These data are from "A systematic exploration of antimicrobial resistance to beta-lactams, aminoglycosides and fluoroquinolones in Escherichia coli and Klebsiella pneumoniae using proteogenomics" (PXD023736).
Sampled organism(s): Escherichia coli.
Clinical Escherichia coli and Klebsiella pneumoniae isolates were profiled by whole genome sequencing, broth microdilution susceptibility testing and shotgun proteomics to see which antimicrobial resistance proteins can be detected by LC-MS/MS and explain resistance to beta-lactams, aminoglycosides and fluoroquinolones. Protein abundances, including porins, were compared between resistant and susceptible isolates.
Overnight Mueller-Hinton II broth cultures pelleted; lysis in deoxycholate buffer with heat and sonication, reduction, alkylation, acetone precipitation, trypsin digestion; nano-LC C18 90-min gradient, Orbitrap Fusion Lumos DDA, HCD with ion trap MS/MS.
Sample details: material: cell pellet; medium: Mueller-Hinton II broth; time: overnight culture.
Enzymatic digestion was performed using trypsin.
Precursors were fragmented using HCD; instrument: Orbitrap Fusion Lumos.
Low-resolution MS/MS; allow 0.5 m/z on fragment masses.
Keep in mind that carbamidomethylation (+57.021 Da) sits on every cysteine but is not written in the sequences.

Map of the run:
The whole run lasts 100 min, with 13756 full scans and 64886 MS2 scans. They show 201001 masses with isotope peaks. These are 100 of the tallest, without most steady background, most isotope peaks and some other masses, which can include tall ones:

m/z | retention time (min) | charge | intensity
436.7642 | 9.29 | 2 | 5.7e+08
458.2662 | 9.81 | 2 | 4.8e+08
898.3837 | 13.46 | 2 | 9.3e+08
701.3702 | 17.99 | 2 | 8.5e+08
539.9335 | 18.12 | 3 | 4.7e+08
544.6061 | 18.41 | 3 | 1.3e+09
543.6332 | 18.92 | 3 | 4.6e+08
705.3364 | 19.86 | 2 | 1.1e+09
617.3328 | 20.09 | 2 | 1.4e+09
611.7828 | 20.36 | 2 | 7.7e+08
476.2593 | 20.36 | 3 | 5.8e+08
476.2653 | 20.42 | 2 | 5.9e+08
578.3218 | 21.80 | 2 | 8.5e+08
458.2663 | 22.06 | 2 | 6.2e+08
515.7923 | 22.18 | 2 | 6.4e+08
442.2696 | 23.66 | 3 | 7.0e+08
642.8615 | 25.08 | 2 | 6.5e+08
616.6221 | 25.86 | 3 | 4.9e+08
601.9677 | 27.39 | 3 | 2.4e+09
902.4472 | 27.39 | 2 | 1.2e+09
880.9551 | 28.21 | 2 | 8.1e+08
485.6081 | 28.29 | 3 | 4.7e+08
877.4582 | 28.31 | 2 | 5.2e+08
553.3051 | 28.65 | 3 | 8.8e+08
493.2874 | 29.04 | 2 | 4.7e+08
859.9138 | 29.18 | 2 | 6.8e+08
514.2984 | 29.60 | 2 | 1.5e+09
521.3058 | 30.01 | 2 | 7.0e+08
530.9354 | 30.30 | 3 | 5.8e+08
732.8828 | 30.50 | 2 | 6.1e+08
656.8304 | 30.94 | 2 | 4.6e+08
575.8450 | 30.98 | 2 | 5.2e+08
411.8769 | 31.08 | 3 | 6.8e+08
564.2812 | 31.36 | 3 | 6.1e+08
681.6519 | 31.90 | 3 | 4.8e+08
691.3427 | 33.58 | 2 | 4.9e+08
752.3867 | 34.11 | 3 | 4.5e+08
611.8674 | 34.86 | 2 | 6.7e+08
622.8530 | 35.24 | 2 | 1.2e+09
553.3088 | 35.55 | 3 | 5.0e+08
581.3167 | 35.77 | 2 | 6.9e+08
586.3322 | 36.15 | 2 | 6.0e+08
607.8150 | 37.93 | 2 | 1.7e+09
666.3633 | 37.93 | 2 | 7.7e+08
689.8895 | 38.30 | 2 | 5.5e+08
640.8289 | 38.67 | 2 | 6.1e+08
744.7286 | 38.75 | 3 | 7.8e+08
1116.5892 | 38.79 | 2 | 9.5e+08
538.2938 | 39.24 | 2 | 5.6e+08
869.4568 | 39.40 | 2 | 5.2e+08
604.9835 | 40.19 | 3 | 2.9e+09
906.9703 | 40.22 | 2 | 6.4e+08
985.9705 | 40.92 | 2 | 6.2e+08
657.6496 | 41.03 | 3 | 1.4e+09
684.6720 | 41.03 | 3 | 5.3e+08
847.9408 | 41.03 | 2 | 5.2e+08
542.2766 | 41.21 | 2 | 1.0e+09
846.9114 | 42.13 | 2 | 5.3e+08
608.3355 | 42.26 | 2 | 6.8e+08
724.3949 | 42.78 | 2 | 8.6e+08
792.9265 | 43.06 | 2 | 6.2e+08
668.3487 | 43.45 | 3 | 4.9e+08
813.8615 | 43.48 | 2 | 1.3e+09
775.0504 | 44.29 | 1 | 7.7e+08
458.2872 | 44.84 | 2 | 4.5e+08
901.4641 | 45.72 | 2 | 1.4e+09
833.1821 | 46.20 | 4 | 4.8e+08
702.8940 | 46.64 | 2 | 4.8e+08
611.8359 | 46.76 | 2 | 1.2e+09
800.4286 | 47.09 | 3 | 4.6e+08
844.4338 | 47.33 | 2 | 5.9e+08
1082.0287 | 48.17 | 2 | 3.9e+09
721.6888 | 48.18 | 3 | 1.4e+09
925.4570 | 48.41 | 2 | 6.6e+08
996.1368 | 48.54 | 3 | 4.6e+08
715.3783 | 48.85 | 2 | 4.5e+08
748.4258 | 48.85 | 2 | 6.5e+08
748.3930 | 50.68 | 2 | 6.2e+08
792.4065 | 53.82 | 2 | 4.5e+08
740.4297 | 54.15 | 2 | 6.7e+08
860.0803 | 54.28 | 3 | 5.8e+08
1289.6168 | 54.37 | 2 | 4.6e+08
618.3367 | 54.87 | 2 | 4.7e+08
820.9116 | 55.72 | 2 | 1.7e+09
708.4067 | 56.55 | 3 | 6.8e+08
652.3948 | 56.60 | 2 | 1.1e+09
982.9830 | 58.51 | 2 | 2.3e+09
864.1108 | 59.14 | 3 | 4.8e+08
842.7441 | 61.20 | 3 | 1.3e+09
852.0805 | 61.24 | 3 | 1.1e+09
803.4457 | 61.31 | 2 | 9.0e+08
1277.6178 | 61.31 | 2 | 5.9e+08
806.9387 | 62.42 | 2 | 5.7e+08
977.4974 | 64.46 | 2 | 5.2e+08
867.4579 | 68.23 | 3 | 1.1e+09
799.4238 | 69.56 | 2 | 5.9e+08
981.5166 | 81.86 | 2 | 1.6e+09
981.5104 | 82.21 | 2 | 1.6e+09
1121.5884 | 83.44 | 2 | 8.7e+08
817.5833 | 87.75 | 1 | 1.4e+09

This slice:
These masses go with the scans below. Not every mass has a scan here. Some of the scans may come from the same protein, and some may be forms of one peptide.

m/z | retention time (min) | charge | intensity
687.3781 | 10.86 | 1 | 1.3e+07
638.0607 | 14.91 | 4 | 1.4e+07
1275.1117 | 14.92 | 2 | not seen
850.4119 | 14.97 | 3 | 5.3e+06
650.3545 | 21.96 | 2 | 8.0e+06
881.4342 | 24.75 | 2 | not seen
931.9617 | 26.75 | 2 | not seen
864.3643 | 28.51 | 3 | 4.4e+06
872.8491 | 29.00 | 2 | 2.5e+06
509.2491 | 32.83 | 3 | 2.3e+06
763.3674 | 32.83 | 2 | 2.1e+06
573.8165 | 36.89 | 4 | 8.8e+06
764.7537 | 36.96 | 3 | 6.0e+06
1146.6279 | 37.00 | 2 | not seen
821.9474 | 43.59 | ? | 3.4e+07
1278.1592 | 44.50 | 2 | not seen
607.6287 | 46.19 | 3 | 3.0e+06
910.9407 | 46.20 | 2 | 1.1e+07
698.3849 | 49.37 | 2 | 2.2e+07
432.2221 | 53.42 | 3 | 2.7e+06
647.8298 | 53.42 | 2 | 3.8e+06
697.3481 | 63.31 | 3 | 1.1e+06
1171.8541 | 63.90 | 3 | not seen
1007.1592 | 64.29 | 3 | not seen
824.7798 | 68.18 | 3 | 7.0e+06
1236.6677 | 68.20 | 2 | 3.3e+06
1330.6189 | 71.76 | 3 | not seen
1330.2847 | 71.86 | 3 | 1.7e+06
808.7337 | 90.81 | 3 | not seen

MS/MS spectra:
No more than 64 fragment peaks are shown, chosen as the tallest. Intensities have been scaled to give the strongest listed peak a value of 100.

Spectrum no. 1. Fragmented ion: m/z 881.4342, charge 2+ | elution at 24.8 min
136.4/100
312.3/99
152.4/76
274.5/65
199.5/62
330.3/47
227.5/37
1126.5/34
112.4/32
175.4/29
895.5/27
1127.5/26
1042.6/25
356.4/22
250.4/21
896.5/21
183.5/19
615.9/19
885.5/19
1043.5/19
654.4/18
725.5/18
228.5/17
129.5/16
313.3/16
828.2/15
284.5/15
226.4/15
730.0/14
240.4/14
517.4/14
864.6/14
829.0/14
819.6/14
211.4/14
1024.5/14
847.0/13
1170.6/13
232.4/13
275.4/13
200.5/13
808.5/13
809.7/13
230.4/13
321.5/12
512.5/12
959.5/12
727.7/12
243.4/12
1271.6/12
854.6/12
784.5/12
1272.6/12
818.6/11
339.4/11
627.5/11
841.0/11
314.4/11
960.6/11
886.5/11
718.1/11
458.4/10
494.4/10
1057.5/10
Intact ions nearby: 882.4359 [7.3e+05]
Putative peptide: LIEATQFSM(ox)AHQDVR
Estimated probability: 99%
Competing matches: none close
Protein: Beta sliding clamp (dnaN, P0A990)
Assignments: 274.5 = y2; 199.5 = a2; 227.5 = b2; 175.4 = y1; 356.4 = b3; 654.4 = y5; 725.5 = y6; 517.4 = y4; 959.5 = y8; 854.6 = y7-H2O

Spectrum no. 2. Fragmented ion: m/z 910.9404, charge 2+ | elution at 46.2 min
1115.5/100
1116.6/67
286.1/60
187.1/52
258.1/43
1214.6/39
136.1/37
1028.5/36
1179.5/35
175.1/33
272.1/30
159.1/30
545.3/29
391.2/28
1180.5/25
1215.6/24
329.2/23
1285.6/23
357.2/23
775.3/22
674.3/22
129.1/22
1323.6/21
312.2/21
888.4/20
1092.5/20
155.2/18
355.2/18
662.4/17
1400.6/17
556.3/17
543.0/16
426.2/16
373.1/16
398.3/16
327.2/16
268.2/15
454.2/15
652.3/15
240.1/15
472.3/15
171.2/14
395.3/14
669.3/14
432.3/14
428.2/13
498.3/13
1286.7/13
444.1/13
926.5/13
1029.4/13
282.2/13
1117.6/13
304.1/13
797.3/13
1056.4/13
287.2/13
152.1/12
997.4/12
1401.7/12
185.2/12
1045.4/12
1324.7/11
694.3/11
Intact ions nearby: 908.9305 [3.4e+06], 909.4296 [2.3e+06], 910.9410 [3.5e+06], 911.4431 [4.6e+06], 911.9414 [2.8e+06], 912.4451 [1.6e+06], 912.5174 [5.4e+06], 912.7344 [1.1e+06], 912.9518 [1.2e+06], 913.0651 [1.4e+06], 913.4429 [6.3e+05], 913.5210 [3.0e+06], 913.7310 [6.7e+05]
Putative peptide: GEVADAVSGM(ox)LTELQER
Estimated probability: 99%
Competing matches: none close
Protein: Tryptophan--tRNA ligase (trpS, P67589)
Assignments: 286.1 = b3; 187.1 = b2; 258.1 = a3; 1028.5 = b11-H2O; 1179.5 = y10; 175.1 = y1; 159.1 = a2; 545.3 = y4; 1180.5 = y10 M+1; 329.2 = a4; 357.2 = b4; 775.3 = y6; 674.3 = y5; 888.4 = y7; 1092.5 = y9; 543.0 = b6; 268.2 = b3-H2O; 454.2 = b5-H2O; 472.3 = b5; 432.3 = y3; 444.1 = a5; 1029.4 = b11-H2O M+1; 304.1 = y2

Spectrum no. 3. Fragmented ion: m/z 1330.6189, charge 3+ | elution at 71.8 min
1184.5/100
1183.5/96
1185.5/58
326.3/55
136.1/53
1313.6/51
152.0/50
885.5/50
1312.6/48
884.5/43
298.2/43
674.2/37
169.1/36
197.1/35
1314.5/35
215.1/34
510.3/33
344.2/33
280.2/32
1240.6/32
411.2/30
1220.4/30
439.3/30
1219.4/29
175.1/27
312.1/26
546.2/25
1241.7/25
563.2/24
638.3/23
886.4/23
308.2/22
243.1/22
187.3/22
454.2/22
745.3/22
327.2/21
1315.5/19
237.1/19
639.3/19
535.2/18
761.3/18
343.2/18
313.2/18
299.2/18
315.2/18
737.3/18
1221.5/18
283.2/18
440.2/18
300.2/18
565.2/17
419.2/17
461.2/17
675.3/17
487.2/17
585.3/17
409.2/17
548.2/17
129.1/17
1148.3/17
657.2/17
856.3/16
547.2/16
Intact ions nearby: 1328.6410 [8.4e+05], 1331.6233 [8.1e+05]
Putative peptide: ELTIQPGCSSGQACENALPVTYSNVEPSDFVQTFSR with an M+1 precursor
Estimated probability: 75%
Competing matches: ELTIQPGCSSGQACEN(deam)ALPVTYSNVEPSDFVQTFSR, probability 5%
Protein: Signal peptidase I (lepB, P00803), if the peptide is right
Assignments under the best match: 1183.5 = y10; 136.1 = Y immonium; 1312.6 = y11; 884.5 = y7; 215.1 = a2; 510.3 = y4; 344.2 = b3; 1240.6 = b12-H2O; 439.3 = b4-H2O; 175.1 = y1; 1241.7 = b12-H2O M+1; 638.3 = y5; 243.1 = b2; 745.3 = b14(2+); 737.3 = y6; 585.3 = b5; 409.2 = y3

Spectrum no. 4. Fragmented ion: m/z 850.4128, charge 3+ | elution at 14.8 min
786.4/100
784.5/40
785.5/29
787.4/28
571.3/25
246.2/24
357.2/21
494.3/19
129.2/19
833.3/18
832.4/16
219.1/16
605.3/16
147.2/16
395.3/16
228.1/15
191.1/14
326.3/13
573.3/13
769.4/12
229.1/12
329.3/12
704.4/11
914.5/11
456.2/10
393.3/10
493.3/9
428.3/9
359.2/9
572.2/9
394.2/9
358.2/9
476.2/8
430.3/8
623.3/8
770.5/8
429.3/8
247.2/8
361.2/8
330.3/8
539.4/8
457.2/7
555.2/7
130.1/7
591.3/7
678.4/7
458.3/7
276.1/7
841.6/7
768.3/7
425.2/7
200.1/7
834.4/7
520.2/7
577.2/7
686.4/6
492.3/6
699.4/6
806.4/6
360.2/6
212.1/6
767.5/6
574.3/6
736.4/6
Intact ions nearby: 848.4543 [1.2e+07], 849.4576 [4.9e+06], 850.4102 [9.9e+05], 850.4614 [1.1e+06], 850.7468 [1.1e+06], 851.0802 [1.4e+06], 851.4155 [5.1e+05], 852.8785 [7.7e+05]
Putative peptide: M(ox)AGM(ox)AIDGKDKGEAENEAKPIDVK
Estimated probability: 99%
Competing matches: none close
Protein: NADH-quinone oxidoreductase subunit I (nuoI, P0AFD8)
Assignments: 571.3 = y5; 246.2 = y2; 494.3 = b5; 129.2 = y1-H2O; 219.1 = b2; 147.2 = y1; 191.1 = a2; 704.4 = b14(2+); 914.5 = y17(2+); 572.2 = y5 M+1; 476.2 = b5-H2O; 361.2 = y3; 276.1 = b3; 699.4 = y6

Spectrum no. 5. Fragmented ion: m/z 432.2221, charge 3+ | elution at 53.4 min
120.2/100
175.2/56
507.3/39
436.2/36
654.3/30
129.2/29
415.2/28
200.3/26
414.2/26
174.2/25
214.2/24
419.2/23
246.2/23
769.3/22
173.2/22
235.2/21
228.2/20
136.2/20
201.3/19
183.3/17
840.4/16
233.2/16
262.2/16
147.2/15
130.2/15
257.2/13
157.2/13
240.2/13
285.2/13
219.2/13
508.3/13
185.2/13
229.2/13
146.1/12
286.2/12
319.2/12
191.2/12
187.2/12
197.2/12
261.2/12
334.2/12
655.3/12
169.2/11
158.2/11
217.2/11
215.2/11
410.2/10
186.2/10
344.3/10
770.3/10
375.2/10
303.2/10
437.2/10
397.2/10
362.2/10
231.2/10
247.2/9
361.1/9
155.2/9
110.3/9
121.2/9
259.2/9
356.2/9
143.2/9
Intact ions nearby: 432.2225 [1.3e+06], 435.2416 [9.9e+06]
Putative peptide: GAVNLADFAW(kyn)AR
Estimated probability: 90%
Competing matches: none close
Protein: Selenocysteine-specific elongation factor (selB, P14081)
Assignments: 120.2 = F immonium; 175.2 = y1; 507.3 = y4; 436.2 = y3; 654.3 = y5; 419.2 = y3-NH3; 246.2 = y2; 769.3 = y6; 228.2 = b3 or y2-H2O; 840.4 = y7; 508.3 = y4 M+1; 655.3 = y5 M+1; 770.3 = y6 M+1; 437.2 = y3 M+1

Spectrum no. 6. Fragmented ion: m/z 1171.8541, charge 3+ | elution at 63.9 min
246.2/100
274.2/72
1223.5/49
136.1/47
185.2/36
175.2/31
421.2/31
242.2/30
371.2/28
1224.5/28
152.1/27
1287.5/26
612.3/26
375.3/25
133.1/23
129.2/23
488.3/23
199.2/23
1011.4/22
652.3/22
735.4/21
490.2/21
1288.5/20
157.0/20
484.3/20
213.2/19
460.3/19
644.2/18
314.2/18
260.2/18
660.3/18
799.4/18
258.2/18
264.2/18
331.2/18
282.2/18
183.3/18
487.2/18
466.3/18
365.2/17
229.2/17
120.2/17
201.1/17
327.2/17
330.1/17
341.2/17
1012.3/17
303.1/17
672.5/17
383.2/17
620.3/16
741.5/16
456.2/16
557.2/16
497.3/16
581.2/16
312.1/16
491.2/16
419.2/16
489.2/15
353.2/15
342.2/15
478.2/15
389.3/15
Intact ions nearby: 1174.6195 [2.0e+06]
Putative peptide: CIFCGLCEEACPTTAIQLTPDFEM(ox)GEYKR with an M+1 precursor
Estimated probability: 85%
Competing matches: none close
Protein: NADH-quinone oxidoreductase subunit I (nuoI, P0AFD8)
Assignments: 246.2 = a2; 274.2 = b2; 136.1 = Y immonium; 175.2 = y1; 421.2 = b3; 152.1 = y2(2+); 1287.5 = y10; 133.1 = a1; 652.3 = y5; 1288.5 = y10 M+1; 799.4 = y6; 466.3 = y3; 120.2 = F immonium; 303.1 = y2; 620.3 = b5-H2O; 581.2 = b4

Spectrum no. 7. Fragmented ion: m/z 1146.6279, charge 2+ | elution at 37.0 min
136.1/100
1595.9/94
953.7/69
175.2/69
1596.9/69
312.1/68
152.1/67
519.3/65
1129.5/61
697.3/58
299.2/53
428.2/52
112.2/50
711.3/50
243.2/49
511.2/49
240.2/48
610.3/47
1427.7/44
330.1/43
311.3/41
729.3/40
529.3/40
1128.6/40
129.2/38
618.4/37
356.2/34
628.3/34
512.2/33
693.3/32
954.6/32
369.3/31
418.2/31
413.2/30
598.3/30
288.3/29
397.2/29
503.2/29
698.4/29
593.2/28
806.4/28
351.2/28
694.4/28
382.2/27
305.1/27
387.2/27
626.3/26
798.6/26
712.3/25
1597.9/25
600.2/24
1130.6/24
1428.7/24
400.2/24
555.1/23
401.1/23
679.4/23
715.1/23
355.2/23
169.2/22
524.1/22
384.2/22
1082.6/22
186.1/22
Putative peptide: KEEPAAAPAPTKEEVLLTEIR
Estimated probability: 90%
Competing matches: none close
Protein: Large-conductance mechanosensitive channel (mscL, P0A743)
Assignments: 1595.9 = y14; 953.7 = y18(2+); 175.2 = y1; 1596.9 = y14 M+1; 697.3 = b7; 240.2 = b2-H2O; 1427.7 = y12; 369.3 = b3-H2O; 598.3 = a6; 288.3 = y2; 698.4 = b7 M+1; 387.2 = b3; 626.3 = b6; 798.6 = y14(2+); 1428.7 = y12 M+1; 400.2 = y3-NH3; 555.1 = b5; 679.4 = b7-H2O; 1082.6 = y20(2+)

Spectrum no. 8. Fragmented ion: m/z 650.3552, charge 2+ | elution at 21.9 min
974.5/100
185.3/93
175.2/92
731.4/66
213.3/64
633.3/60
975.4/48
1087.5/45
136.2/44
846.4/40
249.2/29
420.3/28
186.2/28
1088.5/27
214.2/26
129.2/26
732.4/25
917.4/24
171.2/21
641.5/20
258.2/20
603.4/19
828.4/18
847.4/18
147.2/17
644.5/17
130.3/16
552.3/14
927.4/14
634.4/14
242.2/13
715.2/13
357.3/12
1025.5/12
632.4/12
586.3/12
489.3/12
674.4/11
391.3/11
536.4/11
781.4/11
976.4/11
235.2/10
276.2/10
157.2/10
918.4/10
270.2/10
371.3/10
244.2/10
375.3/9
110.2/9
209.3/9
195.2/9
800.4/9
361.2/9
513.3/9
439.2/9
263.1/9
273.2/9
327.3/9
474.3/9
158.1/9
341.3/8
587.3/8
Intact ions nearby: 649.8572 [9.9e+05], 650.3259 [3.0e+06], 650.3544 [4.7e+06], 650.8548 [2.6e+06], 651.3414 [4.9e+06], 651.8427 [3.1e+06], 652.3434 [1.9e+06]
Putative peptide: LVIGADGANSQVR
Estimated probability: 99%
Competing matches: none close
Protein: 3-demethoxyubiquinol 3-hydroxylase (ubiF, P75728)
Assignments: 974.5 = y10; 185.3 = a2; 175.2 = y1; 731.4 = y7; 213.3 = b2; 975.4 = y10 M+1; 1087.5 = y11; 846.4 = y8; 1088.5 = y11 M+1; 732.4 = y7 M+1; 917.4 = y9; 641.5 = prec-H2O(2+); 603.4 = y5; 828.4 = y8-H2O; 847.4 = y8 M+1; 586.3 = y5-NH3; 489.3 = y4; 674.4 = y6; 157.2 = y1-H2O; 918.4 = y9 M+1; 195.2 = b2-H2O

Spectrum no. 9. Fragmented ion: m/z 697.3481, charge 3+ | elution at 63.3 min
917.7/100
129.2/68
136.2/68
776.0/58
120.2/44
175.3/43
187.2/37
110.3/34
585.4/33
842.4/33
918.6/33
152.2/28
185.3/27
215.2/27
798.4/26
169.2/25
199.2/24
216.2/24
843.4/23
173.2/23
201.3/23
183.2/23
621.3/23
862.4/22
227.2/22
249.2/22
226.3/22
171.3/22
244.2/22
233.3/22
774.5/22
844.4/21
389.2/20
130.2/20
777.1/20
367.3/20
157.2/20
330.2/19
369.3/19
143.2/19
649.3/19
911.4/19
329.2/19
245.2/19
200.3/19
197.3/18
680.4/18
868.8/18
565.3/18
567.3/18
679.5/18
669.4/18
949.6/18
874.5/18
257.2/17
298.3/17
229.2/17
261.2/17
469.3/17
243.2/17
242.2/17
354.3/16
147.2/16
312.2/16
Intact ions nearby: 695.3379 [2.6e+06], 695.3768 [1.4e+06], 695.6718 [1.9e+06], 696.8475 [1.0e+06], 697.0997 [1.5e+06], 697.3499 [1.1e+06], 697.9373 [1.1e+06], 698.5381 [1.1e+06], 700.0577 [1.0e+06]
Putative peptide: GAQPSVPW(kyn)REEIDAFLDR
Estimated probability: 35%
Competing matches: none close
Protein: Ribokinase (rbsK, P0A9J7), if the peptide is right
Assignments: 917.7 = y15(2+); 129.2 = b2; 776.0 = y12(2+); 120.2 = F immonium; 175.3 = y1; 621.3 = y5 or b11(2+); 157.2 = y1-H2O; 257.2 = b3; 229.2 = a3; 354.3 = b4

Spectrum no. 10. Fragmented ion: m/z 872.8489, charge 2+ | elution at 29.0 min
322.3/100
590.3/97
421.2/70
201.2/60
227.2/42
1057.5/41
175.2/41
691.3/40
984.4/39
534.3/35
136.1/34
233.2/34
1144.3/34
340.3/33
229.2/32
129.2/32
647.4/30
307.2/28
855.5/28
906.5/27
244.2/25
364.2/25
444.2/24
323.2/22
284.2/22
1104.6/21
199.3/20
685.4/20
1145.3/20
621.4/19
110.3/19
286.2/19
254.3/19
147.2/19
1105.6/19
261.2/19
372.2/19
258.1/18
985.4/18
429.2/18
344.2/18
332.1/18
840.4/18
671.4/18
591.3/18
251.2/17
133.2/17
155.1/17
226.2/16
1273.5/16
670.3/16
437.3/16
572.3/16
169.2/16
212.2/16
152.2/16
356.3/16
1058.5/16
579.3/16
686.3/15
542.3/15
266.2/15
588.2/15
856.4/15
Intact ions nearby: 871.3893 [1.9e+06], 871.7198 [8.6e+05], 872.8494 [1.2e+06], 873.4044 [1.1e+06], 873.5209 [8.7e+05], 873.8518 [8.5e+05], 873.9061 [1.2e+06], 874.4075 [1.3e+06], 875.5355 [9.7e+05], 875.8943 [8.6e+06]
Putative peptide: DLDQECGSTCAADFR
Estimated probability: 99%
Competing matches: none close
Protein: Selenocysteine-specific elongation factor (selB, P14081)
Assignments: 322.3 = y2; 201.2 = a2; 175.2 = y1; 984.4 = y9; 1144.3 = y10; 229.2 = b2; 444.2 = a4; 1145.3 = y10 M+1; 985.4 = y9 M+1; 344.2 = b3; 840.4 = y7; 1273.5 = y11; 437.3 = y3; 579.3 = y5

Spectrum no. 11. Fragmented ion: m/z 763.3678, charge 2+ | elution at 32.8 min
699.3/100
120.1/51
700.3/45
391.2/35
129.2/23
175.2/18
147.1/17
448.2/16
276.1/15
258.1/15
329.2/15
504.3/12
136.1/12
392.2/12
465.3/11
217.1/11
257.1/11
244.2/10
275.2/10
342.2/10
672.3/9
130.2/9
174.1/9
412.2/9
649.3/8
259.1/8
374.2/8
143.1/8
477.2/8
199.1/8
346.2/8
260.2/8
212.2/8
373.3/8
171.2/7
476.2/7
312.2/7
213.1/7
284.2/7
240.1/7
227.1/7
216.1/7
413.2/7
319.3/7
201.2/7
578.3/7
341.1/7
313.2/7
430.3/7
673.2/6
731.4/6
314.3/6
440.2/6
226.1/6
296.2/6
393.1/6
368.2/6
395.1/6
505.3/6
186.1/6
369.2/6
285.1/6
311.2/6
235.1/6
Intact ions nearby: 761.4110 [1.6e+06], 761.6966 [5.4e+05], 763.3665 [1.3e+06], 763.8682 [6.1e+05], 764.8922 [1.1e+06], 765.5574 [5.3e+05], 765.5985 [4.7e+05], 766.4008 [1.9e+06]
Putative peptide: AGFSEEQQAIW(kyn)QK
Estimated probability: 90%
Competing matches: none close
Protein: Selenocysteine-specific elongation factor (selB, P14081)
Assignments: 699.3 = y11(2+); 120.1 = F immonium; 129.2 = b2 or y1-H2O; 147.1 = y1; 448.2 = y3-NH3; 276.1 = b3; 258.1 = b3-H2O or y2-NH3; 465.3 = y3; 257.1 = y2-H2O; 275.2 = y2; 649.3 = y5; 578.3 = y4; 731.4 = b7-H2O

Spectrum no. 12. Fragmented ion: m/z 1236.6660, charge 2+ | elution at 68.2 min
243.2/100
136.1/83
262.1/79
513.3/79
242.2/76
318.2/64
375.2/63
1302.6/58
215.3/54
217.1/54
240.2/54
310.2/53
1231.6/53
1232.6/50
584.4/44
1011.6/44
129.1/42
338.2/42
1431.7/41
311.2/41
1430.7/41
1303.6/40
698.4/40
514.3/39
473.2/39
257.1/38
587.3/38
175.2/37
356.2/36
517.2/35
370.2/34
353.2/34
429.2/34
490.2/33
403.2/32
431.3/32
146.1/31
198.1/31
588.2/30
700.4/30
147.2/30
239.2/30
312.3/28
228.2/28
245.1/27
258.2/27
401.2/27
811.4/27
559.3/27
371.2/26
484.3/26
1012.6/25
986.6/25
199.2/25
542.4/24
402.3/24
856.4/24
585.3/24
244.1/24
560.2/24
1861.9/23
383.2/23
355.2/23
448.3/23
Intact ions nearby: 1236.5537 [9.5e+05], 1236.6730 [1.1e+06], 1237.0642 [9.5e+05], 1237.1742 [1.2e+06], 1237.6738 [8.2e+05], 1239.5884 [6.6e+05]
Putative peptide: ELLQQPGYIQAGYSLLNAPVAAR
Estimated probability: 99%
Competing matches: none close
Protein: Selenocysteine-specific elongation factor (selB, P14081)
Assignments: 243.2 = b2; 136.1 = Y immonium; 513.3 = y5; 1302.6 = y13; 1231.6 = y12; 1232.6 = y12 M+1; 584.4 = y6; 1011.6 = y10; 338.2 = b3-H2O; 1431.7 = y14 M+1; 1430.7 = y14; 1303.6 = y13 M+1; 698.4 = y7; 175.2 = y1; 356.2 = b3; 228.2 = y2-H2O; 811.4 = y8; 484.3 = b4; 1012.6 = y10 M+1

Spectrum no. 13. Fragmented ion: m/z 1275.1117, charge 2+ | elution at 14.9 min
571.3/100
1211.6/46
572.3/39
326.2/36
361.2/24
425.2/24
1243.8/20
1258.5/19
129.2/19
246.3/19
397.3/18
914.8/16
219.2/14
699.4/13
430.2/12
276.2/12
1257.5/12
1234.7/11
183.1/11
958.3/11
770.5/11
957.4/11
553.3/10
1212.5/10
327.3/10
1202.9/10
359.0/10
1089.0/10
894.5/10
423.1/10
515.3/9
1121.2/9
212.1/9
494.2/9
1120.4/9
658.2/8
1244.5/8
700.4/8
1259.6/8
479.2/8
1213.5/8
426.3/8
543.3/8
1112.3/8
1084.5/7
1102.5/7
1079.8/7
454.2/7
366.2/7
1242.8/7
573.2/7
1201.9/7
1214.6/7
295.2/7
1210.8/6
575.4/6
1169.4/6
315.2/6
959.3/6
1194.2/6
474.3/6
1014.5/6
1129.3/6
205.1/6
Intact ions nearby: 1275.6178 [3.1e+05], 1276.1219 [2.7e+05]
The same neutral mass as scan 4, at another charge and at about the same time. Shared peaks include scan 4's b2, b3, b5, y2, y3, y5, y6 and y17(2+).
Putative peptide: M(ox)AGM(ox)AIDGKDKGEAENEAKPIDVK
Estimated probability: 99%
Competing matches: none close
Protein: NADH-quinone oxidoreductase subunit I (nuoI, P0AFD8)
Assignments: 571.3 = y5; 572.3 = y5 M+1; 361.2 = y3; 129.2 = y1-H2O; 246.3 = y2; 914.8 = y17(2+); 219.2 = b2; 699.4 = y6; 276.2 = b3; 770.5 = y7; 553.3 = y5-H2O; 423.1 = b4; 494.2 = b5; 474.3 = y4

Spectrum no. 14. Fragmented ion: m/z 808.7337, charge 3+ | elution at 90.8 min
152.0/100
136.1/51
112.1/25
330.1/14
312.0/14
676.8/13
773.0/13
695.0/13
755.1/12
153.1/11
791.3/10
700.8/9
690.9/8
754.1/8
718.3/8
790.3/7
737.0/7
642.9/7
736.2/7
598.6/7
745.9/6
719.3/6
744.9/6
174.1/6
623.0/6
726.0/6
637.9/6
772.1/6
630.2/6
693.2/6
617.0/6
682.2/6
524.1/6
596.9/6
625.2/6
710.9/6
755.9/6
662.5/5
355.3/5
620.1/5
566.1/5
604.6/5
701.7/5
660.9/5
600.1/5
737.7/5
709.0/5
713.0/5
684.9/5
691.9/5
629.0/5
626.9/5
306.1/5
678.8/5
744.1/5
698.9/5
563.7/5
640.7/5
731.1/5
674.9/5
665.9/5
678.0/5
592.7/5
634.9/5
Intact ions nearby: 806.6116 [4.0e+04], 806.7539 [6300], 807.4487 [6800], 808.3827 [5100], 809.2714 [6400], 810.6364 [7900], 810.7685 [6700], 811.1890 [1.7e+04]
Putative peptide: not identified

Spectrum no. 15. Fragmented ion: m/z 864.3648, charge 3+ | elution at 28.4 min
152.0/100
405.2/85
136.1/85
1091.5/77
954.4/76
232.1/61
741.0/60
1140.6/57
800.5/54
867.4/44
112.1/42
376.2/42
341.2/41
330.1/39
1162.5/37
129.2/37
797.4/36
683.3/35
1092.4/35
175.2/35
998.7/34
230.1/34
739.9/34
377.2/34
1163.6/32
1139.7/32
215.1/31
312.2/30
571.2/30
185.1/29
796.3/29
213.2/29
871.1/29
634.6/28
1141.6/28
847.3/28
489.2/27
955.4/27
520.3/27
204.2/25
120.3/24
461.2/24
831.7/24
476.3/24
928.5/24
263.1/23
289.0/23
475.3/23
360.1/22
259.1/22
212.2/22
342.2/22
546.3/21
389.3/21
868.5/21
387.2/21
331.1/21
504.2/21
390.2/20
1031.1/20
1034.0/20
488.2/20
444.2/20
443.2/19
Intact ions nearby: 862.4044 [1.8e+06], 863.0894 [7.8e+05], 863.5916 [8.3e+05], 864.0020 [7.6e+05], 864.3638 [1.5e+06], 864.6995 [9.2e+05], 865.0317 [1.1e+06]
Putative peptide: ACQTAGM(ox)DFDSTQAHSALYDTER
Estimated probability: 99%
Competing matches: none close
Protein: Ribonuclease T (rnt, P66682)
Assignments: 405.2 = y3; 136.1 = Y immonium; 1091.5 = y9; 954.4 = y8; 232.1 = b2; 867.4 = y7; 1162.5 = y10; 797.4 = y14(2+); 683.3 = y5; 1092.4 = y9 M+1; 175.2 = y1; 739.9 = y13(2+); 1163.6 = y10 M+1; 571.2 = b6-H2O; 796.3 = y6; 871.1 = y15(2+); 955.4 = y8 M+1; 520.3 = y4; 204.2 = a2; 120.3 = F immonium; 461.2 = b4; 928.5 = y16(2+); 360.1 = b3; 546.3 = y9(2+); 868.5 = y7 M+1; 387.2 = y3-H2O; 504.2 = a5; 444.2 = b4-NH3; 443.2 = b4-H2O

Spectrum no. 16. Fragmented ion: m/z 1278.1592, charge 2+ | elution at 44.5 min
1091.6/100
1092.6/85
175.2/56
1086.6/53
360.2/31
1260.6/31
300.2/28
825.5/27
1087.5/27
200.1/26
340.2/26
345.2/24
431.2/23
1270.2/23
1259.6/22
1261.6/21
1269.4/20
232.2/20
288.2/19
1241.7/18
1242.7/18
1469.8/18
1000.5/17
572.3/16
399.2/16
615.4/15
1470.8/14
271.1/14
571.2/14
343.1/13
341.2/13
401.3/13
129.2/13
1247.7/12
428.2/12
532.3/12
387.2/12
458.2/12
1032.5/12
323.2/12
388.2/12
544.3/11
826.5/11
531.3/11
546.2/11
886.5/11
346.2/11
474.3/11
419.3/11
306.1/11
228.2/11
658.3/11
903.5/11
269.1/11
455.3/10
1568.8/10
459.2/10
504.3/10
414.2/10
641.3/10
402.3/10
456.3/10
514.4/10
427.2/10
Putative peptide: AQCAINIESPNDKLNSNLNLVAR with an M+1 precursor
Estimated probability: 95%
Competing matches: AQCAINIESPN(deam)DKLNSNLNLVAR, probability 5%
Protein: Protein YhjJ (yhjJ, P37648)
Assignments under the best match: 175.2 = y1; 360.2 = b3; 200.1 = b2; 345.2 = y3; 431.2 = b4; 1241.7 = y11; 1242.7 = y11 M+1; 1000.5 = y9; 572.3 = y5; 1470.8 = y13; 343.1 = b3-NH3; 458.2 = y4; 544.3 = b5; 886.5 = y8; 228.2 = y2-H2O; 658.3 = b6; 414.2 = b4-NH3; 641.3 = b6-NH3

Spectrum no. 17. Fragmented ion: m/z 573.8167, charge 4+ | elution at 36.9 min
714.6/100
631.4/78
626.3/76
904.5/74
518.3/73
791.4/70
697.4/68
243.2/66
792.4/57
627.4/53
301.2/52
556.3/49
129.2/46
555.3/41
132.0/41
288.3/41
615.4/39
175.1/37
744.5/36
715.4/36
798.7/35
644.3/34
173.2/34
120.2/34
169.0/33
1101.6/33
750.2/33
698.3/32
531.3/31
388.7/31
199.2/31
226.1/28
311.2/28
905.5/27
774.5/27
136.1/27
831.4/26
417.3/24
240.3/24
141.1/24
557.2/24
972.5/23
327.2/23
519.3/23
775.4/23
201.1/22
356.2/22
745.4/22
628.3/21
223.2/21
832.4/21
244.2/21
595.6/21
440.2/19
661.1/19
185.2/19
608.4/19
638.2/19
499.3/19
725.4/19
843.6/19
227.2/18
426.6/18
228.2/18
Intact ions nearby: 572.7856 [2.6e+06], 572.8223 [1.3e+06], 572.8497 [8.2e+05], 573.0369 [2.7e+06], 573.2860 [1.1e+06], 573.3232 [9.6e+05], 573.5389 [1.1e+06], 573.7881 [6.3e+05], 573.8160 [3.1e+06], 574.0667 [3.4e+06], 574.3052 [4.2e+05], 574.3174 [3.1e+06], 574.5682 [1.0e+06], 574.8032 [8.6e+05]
Same neutral mass as scan 7, at another charge and at about the same time. The peaks in common include scan 7's b5, b6, b7, y1, y2 and y14(2+).
Putative peptide: KEEPAAAPAPTKEEVLLTEIR
Estimated probability: 99%
Competing matches: none close
Protein: Large-conductance mechanosensitive channel (mscL, P0A743)
Assignments: 714.6 = y12(2+); 631.4 = y5; 626.3 = b6; 518.3 = y4; 697.4 = b7; 556.3 = y15(3+); 555.3 = b5; 288.3 = y2; 615.4 = y10(2+); 175.1 = y1; 744.5 = y6; 798.7 = y14(2+); 1101.6 = y9; 750.2 = y13(2+); 698.3 = b7 M+1; 831.4 = b16(2+); 417.3 = y3; 972.5 = y8; 519.3 = y4 M+1; 745.4 = y6 M+1; 661.1 = b13(2+); 608.4 = b6-H2O; 725.4 = b14(2+); 843.6 = y7

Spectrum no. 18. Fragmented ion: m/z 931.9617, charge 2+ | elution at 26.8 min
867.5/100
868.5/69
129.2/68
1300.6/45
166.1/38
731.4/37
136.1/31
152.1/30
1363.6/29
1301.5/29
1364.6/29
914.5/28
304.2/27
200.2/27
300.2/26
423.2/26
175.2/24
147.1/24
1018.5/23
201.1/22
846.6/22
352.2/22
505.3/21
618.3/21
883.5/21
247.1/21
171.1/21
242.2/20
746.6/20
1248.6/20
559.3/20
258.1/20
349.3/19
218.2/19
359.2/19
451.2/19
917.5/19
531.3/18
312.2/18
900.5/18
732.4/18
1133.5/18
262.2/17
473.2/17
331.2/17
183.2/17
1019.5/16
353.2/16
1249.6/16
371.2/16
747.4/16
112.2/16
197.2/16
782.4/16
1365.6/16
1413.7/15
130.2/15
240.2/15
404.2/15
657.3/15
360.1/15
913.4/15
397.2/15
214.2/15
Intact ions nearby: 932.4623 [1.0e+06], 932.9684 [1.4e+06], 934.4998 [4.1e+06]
Putative peptide: QLQNM(ox)NM(ox)AQLQAEIAK
Estimated probability: 99%
Competing matches: none close
Protein: 3-demethoxyubiquinol 3-hydroxylase (ubiF, P75728)
Assignments: 129.2 = y1-H2O; 200.2 = y2-H2O; 147.1 = y1; 352.2 = b3-H2O; 883.5 = y8-NH3; 242.2 = b2; 218.2 = y2; 531.3 = y5; 900.5 = y8; 331.2 = y3; 214.2 = a2

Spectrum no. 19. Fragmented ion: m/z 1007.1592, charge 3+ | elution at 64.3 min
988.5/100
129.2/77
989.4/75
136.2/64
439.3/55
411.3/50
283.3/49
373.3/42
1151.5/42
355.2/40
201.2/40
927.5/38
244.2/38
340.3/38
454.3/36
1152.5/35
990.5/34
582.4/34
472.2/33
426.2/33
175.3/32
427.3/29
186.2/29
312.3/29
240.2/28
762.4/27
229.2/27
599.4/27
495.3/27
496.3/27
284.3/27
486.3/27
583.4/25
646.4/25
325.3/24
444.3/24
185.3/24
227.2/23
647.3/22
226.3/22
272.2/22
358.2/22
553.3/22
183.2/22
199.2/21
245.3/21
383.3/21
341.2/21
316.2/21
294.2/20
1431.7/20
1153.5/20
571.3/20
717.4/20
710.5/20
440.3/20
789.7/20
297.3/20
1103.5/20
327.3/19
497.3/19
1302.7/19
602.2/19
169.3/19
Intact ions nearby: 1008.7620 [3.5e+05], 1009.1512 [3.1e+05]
Putative peptide: (pyro)-QDLVYEKEDLLISGPGKYPEYNFYR
Estimated probability: 99%
Competing matches: none close
Protein: NADH-quinone oxidoreductase subunit I (nuoI, P0AFD8)
Assignments: 988.5 = y7 or b8; 136.2 = Y immonium; 439.3 = b4; 1151.5 = y8; 340.3 = b3; 1152.5 = y8 M+1; 175.3 = y1; 762.4 = y5; 599.4 = y4; 227.2 = b2; 717.4 = y11(2+); 710.5 = b19(3+); 440.3 = b4 M+1; 789.7 = y13(2+); 1103.5 = b9; 602.2 = b5 or y15(3+)

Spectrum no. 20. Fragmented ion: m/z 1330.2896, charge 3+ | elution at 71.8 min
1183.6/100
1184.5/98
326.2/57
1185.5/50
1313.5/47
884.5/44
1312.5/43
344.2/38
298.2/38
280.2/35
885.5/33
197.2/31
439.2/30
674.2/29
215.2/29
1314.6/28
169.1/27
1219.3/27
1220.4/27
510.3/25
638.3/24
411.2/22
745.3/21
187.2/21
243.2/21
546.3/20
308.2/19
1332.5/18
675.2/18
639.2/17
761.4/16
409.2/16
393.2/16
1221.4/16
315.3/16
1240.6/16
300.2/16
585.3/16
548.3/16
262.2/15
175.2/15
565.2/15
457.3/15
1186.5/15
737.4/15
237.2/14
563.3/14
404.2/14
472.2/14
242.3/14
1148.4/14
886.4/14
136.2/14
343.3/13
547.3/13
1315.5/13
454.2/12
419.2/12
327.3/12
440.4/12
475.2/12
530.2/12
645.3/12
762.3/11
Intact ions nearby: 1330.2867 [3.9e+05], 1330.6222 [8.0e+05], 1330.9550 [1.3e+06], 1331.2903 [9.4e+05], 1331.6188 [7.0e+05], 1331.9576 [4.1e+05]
Putative peptide: ELTIQPGCSSGQACENALPVTYSNVEPSDFVQTFSR
Estimated probability: 90%
Competing matches: none close
Protein: Signal peptidase I (lepB, P00803)
Assignments: 1183.6 = y10; 326.2 = b3-H2O; 884.5 = y7; 1312.5 = y11; 344.2 = b3; 439.2 = b4-H2O; 215.2 = a2; 510.3 = y4; 638.3 = y5; 243.2 = b2; 409.2 = y3; 1240.6 = b12-H2O; 585.3 = b5; 262.2 = y2; 175.2 = y1; 457.3 = b4; 737.4 = y6; 136.2 = Y immonium; 440.4 = b4-H2O M+1

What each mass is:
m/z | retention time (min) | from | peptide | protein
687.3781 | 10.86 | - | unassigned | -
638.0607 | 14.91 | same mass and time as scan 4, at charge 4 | M(ox)AGM(ox)AIDGKDKGEAENEAKPIDVK | nuoI
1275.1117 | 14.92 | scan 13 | M(ox)AGM(ox)AIDGKDKGEAENEAKPIDVK | nuoI
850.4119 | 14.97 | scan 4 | M(ox)AGM(ox)AIDGKDKGEAENEAKPIDVK | nuoI
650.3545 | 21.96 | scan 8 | LVIGADGANSQVR | ubiF
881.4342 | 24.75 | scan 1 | LIEATQFSM(ox)AHQDVR | dnaN
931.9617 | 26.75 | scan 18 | QLQNM(ox)NM(ox)AQLQAEIAK | ubiF
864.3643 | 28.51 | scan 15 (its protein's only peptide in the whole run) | ACQTAGM(ox)DFDSTQAHSALYDTER | rnt (rests on one peptide)
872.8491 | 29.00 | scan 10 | DLDQECGSTCAADFR | selB
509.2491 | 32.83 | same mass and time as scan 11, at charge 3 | AGFSEEQQAIW(kyn)QK | selB
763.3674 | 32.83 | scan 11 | AGFSEEQQAIW(kyn)QK | selB
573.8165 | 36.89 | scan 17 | KEEPAAAPAPTKEEVLLTEIR | mscL
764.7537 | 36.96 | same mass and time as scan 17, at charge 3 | KEEPAAAPAPTKEEVLLTEIR | mscL
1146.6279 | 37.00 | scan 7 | KEEPAAAPAPTKEEVLLTEIR | mscL
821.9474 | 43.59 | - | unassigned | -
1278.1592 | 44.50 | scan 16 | AQCAINIESPNDKLNSNLNLVAR with an M+1 precursor | yhjJ
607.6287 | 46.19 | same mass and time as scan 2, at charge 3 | GEVADAVSGM(ox)LTELQER | trpS
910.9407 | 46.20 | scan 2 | GEVADAVSGM(ox)LTELQER | trpS
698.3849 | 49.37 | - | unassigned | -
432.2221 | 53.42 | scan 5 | GAVNLADFAW(kyn)AR | selB
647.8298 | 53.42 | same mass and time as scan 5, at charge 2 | GAVNLADFAW(kyn)AR | selB
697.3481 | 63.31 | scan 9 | GAQPSVPW(kyn)REEIDAFLDR (only a guess) | rbsK, if the peptide is right
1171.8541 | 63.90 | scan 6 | CIFCGLCEEACPTTAIQLTPDFEM(ox)GEYKR with an M+1 precursor | nuoI
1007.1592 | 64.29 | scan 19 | (pyro)-QDLVYEKEDLLISGPGKYPEYNFYR | nuoI
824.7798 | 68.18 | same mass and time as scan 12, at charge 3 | ELLQQPGYIQAGYSLLNAPVAAR | selB
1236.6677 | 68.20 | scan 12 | ELLQQPGYIQAGYSLLNAPVAAR | selB
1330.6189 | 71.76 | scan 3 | ELTIQPGCSSGQACENALPVTYSNVEPSDFVQTFSR with an M+1 precursor (uncertain) | lepB, if the peptide is right
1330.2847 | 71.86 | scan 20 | ELTIQPGCSSGQACENALPVTYSNVEPSDFVQTFSR | lepB
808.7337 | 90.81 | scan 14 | unassigned | -

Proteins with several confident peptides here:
- Scans 4, 6, 13 and 19: 3 peptides of NADH-quinone oxidoreductase subunit I (nuoI, P0AFD8). These scans cover residues 99-176 of its 180 residues.
- Scans 5, 10, 11 and 12: 4 peptides of Selenocysteine-specific elongation factor (selB, P14081). These scans cover residues 376-387, 396-418, 485-497 and 559-573 of its 614 residues.
- Scans 8 and 18: 2 peptides of 3-demethoxyubiquinol 3-hydroxylase (ubiF, P75728). These scans cover residues 160-172 and 236-251 of its 391 residues.